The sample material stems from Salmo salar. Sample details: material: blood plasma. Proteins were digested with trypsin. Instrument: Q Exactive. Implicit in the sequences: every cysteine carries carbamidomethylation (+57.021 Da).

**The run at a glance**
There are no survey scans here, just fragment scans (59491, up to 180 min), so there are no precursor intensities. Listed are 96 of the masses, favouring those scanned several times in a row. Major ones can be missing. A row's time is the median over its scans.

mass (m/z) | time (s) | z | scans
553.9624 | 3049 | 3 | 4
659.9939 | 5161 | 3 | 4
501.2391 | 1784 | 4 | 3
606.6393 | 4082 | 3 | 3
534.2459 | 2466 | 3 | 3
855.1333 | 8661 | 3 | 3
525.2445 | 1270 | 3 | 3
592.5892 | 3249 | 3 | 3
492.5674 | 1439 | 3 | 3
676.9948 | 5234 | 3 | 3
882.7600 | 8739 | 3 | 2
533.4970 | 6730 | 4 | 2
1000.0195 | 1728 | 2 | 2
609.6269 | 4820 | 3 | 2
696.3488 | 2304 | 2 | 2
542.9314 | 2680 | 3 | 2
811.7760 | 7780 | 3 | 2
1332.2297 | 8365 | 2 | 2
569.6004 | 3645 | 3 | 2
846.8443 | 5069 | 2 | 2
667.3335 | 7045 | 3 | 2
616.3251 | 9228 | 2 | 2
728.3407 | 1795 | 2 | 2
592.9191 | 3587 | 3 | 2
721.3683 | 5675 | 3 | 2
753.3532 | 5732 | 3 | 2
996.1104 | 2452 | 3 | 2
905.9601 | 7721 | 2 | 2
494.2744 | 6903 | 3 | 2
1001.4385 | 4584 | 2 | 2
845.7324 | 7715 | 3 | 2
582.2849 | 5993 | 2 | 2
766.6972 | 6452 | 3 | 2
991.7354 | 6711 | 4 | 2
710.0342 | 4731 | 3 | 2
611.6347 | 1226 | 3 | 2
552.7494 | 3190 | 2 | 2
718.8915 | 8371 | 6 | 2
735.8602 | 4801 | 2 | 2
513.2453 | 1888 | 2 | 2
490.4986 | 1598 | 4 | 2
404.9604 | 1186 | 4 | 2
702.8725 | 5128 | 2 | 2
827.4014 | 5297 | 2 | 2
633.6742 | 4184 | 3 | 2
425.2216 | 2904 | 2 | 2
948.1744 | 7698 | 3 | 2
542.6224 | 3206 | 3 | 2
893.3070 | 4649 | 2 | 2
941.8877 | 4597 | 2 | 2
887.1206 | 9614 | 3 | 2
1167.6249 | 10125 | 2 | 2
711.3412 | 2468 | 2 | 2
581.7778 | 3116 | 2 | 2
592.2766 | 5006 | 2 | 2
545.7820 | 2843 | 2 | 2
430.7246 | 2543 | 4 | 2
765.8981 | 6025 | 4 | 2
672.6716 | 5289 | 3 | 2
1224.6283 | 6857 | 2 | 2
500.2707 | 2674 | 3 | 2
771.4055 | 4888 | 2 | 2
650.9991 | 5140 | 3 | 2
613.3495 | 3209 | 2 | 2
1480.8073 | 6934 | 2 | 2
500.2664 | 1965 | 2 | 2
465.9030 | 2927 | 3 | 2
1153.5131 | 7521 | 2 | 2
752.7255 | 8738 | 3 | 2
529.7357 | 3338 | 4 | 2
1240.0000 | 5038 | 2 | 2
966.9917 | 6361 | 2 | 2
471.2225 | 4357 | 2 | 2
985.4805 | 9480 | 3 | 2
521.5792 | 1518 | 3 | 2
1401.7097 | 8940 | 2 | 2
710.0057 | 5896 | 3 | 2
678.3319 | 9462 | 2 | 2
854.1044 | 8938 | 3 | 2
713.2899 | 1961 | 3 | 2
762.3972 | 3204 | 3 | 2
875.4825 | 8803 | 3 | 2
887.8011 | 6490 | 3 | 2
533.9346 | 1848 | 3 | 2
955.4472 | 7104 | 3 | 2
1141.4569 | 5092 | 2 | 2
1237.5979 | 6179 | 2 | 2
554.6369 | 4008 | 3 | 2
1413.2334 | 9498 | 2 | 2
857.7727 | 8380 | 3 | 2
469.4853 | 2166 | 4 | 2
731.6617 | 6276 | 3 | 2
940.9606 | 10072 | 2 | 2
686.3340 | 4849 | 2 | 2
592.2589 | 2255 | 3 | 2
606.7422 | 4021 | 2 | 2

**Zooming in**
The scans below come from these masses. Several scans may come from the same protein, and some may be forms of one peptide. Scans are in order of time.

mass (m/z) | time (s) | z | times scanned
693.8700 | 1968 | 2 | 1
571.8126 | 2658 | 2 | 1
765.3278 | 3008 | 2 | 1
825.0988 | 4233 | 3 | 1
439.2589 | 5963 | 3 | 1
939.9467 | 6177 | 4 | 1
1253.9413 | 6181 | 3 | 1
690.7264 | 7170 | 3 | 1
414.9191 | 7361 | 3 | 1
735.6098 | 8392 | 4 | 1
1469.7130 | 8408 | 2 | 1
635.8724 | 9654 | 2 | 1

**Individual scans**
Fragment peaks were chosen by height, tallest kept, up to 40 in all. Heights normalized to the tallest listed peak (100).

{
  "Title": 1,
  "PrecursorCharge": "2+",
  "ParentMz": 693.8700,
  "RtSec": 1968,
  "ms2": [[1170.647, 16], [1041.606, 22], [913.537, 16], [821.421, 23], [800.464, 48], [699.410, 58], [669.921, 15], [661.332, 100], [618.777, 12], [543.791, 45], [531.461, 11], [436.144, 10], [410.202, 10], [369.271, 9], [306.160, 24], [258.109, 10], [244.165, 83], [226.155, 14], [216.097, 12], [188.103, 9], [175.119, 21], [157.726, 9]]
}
Peptide: NTEQLTPAIRDK isolated at M+1 (confidence 0.90)
From: Alpha-2-macroglobulin (LOC106580921, A0A1S3NRT6)
Peaks accounted for: a2+ 188.103; b2+ 216.097; y6+ 699.410; y7+ 800.464; y8+ 913.537; y9+ 1041.606; y10+ 1170.647

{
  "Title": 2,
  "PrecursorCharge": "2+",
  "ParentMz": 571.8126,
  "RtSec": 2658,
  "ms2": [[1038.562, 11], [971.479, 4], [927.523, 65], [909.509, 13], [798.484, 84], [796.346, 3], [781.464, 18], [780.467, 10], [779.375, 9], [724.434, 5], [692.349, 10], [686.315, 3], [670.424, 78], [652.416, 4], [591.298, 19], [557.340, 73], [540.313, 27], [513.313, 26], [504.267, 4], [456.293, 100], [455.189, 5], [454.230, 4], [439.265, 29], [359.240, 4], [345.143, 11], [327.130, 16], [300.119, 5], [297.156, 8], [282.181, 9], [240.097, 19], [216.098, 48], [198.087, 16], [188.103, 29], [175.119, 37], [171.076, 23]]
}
Peptide: NTEQLTPAIR (confidence 0.99)
From: Alpha-2-macroglobulin (LOC106580921, A0A1S3NRT6)
Peaks accounted for: y1+ 175.119; a2+ 188.103; b2-H2O+ 198.087; b2+ 216.098; internal PAI 282.181; b3-H2O+ 327.130; b3+ 345.143; y3+ 359.240; y4-NH3+ 439.265; b4-H2O+ 455.189; y4+ 456.293; y5-NH3+ 540.313; y5+ 557.340; y6-H2O+ 652.416; y6+ 670.424; y7-H2O+ 780.467; y7-NH3+ 781.464; y7+ 798.484; y8-H2O+ 909.509; y8+ 927.523

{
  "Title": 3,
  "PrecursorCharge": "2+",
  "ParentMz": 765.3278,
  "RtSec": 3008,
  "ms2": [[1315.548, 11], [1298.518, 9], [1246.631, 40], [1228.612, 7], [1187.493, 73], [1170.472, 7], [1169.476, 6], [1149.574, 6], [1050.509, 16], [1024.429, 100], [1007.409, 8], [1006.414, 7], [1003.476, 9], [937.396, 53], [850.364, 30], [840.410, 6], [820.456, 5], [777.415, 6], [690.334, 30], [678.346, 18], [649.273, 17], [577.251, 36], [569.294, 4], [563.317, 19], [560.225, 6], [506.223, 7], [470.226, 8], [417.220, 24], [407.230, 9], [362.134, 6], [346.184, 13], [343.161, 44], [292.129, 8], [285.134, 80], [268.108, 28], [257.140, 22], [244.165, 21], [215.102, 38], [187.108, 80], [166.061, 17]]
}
Peptide: DVQYSSCLCANGR (confidence 0.99)
From: Alpha-2-macroglobulin (LOC106580921, A0A1S3NRT6)
Peaks accounted for: a2+ 187.108; b2+ 215.102; internal QY 292.129; b3+ 343.161; y3+ 346.184; y4+ 417.220; b4+ 506.223; y5-NH3+ 560.225; y5+ 577.251; y11-H2O++ 649.273; y6+ 690.334; y7+ 850.364; y8+ 937.396; y9-H2O+ 1006.414; y9-NH3+ 1007.409; y9+ 1024.429; y10-H2O+ 1169.476; y10-NH3+ 1170.472; y10+ 1187.493; b11+ 1298.518; y11+ 1315.548

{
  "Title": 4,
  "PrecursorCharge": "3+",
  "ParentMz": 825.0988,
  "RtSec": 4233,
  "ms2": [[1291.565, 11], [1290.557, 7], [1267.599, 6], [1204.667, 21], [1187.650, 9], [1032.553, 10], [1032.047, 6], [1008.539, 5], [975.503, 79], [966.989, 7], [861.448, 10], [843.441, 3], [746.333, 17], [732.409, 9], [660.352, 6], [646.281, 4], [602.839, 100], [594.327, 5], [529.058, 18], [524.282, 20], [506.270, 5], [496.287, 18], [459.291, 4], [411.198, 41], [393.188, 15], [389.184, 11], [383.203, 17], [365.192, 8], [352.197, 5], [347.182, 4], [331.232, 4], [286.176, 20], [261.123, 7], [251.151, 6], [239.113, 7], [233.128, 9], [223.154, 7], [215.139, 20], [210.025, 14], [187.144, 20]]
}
Peptide: ATTHIPYQLEDPVACLHVRPR (confidence 0.90)
From: Alpha-2-macroglobulin (LOC106580921, A0A1S3NRT6)
Peaks accounted for: internal HI-CO 223.154; internal PY-CO 233.128; internal TH 239.113; internal HI 251.151; internal PY 261.123; internal THI 352.197; a4+ 383.203; internal PYQ 389.184; b4-H2O+ 393.188; b4+ 411.198; a5+ 496.287; b5-H2O+ 506.270; b5+ 524.282; y10-NH3++ 594.327; y10++ 602.839; y11++ 660.352; internal PYQLED 746.333; y16-NH3++ 966.989; y16++ 975.503; y17++ 1032.047; y17++ isotope 1032.553; y10-NH3+ 1187.650; y10+ 1204.667

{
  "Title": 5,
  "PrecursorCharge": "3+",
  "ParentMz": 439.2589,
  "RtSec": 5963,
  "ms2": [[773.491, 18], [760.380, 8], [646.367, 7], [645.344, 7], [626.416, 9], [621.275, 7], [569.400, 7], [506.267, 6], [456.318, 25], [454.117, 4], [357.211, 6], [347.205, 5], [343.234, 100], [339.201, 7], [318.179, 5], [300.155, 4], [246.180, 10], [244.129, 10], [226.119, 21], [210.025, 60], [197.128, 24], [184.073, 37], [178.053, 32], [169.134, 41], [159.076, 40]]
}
Peptide: DADKIFGLLPVK (confidence 0.99)
From: Alpha-2-macroglobulin (LOC106580921, A0A1S3NRT6)
Peaks accounted for: a2+ 159.076; internal PV-CO 169.134; internal PV 197.128; internal DK 244.129; y2+ 246.180; internal IFG 318.179; y3+ 343.234; internal DKI 357.211; y4+ 456.318; y5+ 569.400; y6+ 626.416; y7+ 773.491

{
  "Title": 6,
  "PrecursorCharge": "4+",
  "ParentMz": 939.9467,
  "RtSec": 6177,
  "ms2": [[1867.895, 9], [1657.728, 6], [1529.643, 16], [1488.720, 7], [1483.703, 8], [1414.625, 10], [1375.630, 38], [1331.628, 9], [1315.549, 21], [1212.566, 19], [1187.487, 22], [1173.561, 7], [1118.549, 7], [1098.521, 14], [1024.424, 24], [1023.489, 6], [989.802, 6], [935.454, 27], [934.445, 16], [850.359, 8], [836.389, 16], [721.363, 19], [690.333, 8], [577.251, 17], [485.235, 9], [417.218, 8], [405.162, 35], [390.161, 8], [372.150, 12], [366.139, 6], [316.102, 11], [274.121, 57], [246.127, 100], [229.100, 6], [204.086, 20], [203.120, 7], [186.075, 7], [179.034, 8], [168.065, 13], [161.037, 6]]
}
Against scan 3, this peptide measures about 2227.12 Da heavier. The peaks in common include that scan's y4+, y5+, y7+, y9+, y10+ and y11+.
Peptide: CIMVSVTPAHSLDYTLTPLKDVQYSSCLCANGR (confidence 0.90)
From: Alpha-2-macroglobulin (LOC106580921, A0A1S3NRT6)
Peaks accounted for: a2+ 246.127; b2+ 274.121; b3+ 405.162; y4+ 417.218; y5+ 577.251; b6+ 690.333; y7+ 850.359; y16++ 934.445; p-H2O++++ 935.454; y9+ 1024.424; y20++ 1173.561; y10+ 1187.487; y11+ 1315.549; y12+ 1414.625; y26++ 1483.703; y13+ 1529.643; y14+ 1657.728; y16+ 1867.895
Probable co-eluting peptide: SSNTIYNYVDGMSSALR (2+, m/z 939.44): b4+ 390.161; y7+ 721.363; y8+ 836.389; y10+ 1098.521; y11+ 1212.566; y12+ 1375.630; y13+ 1488.720

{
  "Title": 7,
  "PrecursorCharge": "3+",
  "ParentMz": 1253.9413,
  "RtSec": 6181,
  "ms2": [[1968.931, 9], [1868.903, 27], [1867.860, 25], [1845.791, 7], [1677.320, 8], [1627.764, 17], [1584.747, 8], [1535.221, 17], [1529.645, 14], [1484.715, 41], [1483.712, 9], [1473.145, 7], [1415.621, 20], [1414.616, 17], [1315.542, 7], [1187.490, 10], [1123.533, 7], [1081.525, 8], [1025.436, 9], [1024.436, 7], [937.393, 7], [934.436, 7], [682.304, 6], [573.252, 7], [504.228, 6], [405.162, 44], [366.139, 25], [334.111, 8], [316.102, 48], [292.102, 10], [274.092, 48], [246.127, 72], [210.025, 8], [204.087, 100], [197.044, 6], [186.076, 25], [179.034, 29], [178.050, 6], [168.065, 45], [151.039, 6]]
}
Peptide: CIMVSVTPAHSLDYTLTPLKDVQYSSCLCANGR isolated at M+3 (confidence 0.90)
From: Alpha-2-macroglobulin (LOC106580921, A0A1S3NRT6)
Peaks accounted for: a2+ 246.127; b3+ 405.162; b4+ 504.228; b5-H2O+ 573.252; y16++ 934.436; y8+ 937.393; y9+ 1024.436; y9+ isotope 1025.436; y10+ 1187.490; y11+ 1315.542; y12+ 1414.616; y12+ isotope 1415.621; y26++ 1483.712; y13+ 1529.645; y16+ 1867.860; y17+ 1968.931

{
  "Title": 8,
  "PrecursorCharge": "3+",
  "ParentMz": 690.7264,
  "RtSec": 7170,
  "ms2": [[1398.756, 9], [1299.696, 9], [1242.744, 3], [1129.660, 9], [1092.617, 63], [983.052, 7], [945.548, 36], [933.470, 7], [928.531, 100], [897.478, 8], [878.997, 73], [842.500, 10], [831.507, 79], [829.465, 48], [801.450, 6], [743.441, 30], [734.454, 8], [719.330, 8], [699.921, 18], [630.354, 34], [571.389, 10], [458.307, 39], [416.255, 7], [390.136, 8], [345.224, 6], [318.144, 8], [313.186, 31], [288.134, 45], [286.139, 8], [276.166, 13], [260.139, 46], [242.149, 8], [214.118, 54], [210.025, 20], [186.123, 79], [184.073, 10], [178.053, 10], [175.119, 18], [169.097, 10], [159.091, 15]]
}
Peptide: NVVVGSDRISLSVLGDILGR isolated at M+1 (confidence 0.99)
From: Alpha-2-macroglobulin (LOC106580921, A0A1S3NRT6)
Peaks accounted for: y1+ 175.119; a2+ 186.123; b2+ 214.118; internal LGD 286.139; b3+ 313.186; y3+ 345.224; y4+ 458.307; y6+ 630.354; y13++ 699.921; y7+ 743.441; y16++ 829.465; y8+ 842.500; y17++ 878.997; y18++ 928.531; y11+ 1129.660; y12+ 1242.744

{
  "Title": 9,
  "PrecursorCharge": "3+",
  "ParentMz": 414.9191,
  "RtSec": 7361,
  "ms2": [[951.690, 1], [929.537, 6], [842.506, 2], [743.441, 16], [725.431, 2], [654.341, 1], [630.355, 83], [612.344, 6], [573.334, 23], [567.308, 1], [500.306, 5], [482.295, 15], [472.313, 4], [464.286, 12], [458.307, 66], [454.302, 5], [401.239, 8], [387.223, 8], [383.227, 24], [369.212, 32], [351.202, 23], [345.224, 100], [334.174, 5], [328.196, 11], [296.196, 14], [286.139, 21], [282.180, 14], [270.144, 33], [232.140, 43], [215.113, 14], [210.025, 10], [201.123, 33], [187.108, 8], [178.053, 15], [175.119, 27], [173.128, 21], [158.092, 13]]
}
Peptide: ISLSVLGDILGR (confidence 0.99)
From: Alpha-2-macroglobulin (LOC106580921, A0A1S3NRT6)
Peaks accounted for: y1-NH3+ 158.092; a2+ 173.128; y1+ 175.119; internal SV 187.108; b2+ 201.123; y2-NH3+ 215.113; y2+ 232.140; internal LGD 286.139; b3-H2O+ 296.196; y3-NH3+ 328.196; y3+ 345.224; b4-H2O+ 383.227; internal SLSV 387.223; b4+ 401.239; y4+ 458.307; a5+ 472.313; b5-H2O+ 482.295; b5+ 500.306; y5+ 573.334; y6-H2O+ 612.344; y6+ 630.355; y7-H2O+ 725.431; y7+ 743.441; y8+ 842.506; y9+ 929.537

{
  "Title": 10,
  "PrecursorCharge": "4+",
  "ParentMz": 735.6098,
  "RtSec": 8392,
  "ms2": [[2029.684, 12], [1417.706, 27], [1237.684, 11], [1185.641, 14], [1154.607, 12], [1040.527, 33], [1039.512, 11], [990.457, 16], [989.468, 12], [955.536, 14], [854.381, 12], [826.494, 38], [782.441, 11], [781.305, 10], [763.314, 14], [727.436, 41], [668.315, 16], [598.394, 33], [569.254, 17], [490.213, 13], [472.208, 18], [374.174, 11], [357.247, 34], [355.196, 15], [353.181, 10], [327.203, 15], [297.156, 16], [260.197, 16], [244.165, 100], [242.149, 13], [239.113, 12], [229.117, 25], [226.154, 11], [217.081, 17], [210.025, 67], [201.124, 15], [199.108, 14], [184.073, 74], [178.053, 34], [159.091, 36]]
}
Peptide: TDTYNWLLCPTGVTMTEEVELQLPK isolated at M+1 (confidence 0.90)
From: Alpha-2-macroglobulin (LOC106580921, A0A1S3NRT6)
Peaks accounted for: W immonium 159.091; internal PT 199.108; internal VT 201.124; b2+ 217.081; y2-H2O+ 226.154; internal EV 229.117; internal LQ 242.149; y2+ 244.165; internal PTGV 355.196; y3+ 357.247; y5+ 598.394; y6+ 727.436; b6-H2O+ 763.314; b6+ 781.305; y7+ 826.494; y8+ 955.536; b8-H2O+ 989.468; b8-NH3+ 990.457; y10+ 1185.641; y12+ 1417.706

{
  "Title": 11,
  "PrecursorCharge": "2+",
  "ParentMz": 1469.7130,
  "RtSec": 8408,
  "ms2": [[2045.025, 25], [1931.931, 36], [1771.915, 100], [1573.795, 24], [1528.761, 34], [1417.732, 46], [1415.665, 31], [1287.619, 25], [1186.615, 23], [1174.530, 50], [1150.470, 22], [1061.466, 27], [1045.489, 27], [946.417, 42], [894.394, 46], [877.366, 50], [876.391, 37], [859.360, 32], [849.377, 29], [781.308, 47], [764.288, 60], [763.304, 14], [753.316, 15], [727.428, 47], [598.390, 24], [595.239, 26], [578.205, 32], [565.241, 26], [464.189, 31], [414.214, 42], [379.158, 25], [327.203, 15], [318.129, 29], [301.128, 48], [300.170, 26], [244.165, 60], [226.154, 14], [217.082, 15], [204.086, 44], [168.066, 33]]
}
Peptide: TDTYNWLLCPTGVTMTEEVELQLPK (confidence 0.99)
From: Alpha-2-macroglobulin (LOC106580921, A0A1S3NRT6)
Peaks accounted for: b2+ 217.082; y2-H2O+ 226.154; y2+ 244.165; internal WL 300.170; internal NW 301.128; b3+ 318.129; internal TYN 379.158; internal NWL 414.214; internal YNW 464.189; internal TYNW 565.241; b5-NH3+ 578.205; b5+ 595.239; y5+ 598.390; y6+ 727.428; a6+ 753.316; b6-H2O+ 763.304; b6-NH3+ 764.288; b6+ 781.308; b7-H2O+ 876.391; b7-NH3+ 877.366; b7+ 894.394; b9-NH3+ 1150.470; y12+ 1417.732; y14+ 1573.795; y16+ 1771.915; y17+ 1931.931; y18+ 2045.025

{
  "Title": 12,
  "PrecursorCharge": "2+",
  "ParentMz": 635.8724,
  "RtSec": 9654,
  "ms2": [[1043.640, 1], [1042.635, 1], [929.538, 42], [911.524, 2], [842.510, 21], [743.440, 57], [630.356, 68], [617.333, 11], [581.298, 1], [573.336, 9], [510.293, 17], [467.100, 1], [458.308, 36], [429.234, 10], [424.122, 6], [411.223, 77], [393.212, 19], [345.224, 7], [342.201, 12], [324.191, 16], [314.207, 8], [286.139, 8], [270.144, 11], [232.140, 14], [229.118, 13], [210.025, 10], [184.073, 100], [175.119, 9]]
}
Against scan 9, this peptide measures about 27.99 Da heavier. The peaks in common include that scan's y2+, y3+, y4+, y5+, y6+, y7+, y8+ and y9+. Moved by the same mass: that scan's b2+ to 229.118, b4+ to 429.234.
Peptide: [Formyl]-ISLSVLGDILGR (confidence 0.85); alternatively IS[Formyl]LSVLGDILGR (confidence 0.05)
Localization is not certain.
From: Alpha-2-macroglobulin (LOC106580921, A0A1S3NRT6)
Peaks accounted for, taking the likeliest candidate: y1+ 175.119; b2+ 229.118; y2+ 232.140; internal LGD 286.139; a3+ 314.207; b3-H2O+ 324.191; b3+ 342.201; y3+ 345.224; b4-H2O+ 411.223; b4+ 429.234; y4+ 458.308; b5-H2O+ 510.293; y5+ 573.336; y6+ 630.356; y7+ 743.440; y8+ 842.510; y9-H2O+ 911.524; y9+ 929.538

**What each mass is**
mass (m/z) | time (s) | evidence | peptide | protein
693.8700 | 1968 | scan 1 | NTEQLTPAIRDK isolated at M+1 | Alpha-2-macroglobulin (A0A1S3NRT6)
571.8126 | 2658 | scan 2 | NTEQLTPAIR | Alpha-2-macroglobulin (A0A1S3NRT6)
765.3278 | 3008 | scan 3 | DVQYSSCLCANGR | Alpha-2-macroglobulin (A0A1S3NRT6)
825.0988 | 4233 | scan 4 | ATTHIPYQLEDPVACLHVRPR | Alpha-2-macroglobulin (A0A1S3NRT6)
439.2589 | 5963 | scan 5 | DADKIFGLLPVK | Alpha-2-macroglobulin (A0A1S3NRT6)
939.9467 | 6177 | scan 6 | CIMVSVTPAHSLDYTLTPLKDVQYSSCLCANGR | Alpha-2-macroglobulin (A0A1S3NRT6)
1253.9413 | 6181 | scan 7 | CIMVSVTPAHSLDYTLTPLKDVQYSSCLCANGR isolated at M+3 | Alpha-2-macroglobulin (A0A1S3NRT6)
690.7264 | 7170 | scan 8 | NVVVGSDRISLSVLGDILGR isolated at M+1 | Alpha-2-macroglobulin (A0A1S3NRT6)
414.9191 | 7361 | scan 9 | ISLSVLGDILGR | Alpha-2-macroglobulin (A0A1S3NRT6)
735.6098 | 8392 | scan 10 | TDTYNWLLCPTGVTMTEEVELQLPK isolated at M+1 | Alpha-2-macroglobulin (A0A1S3NRT6)
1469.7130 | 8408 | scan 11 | TDTYNWLLCPTGVTMTEEVELQLPK | Alpha-2-macroglobulin (A0A1S3NRT6)
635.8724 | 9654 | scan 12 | [Formyl]-ISLSVLGDILGR (site uncertain) | Alpha-2-macroglobulin (A0A1S3NRT6)

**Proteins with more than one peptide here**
- Scans 1, 2, 3, 4, 5, 6, 7, 8, 9, 10, 11 and 12: 9 peptides of Alpha-2-macroglobulin (LOC106580921, A0A1S3NRT6). These scans cover residues 630-662, 836-868, 928-972 and 1007-1018 of its 1461 residues.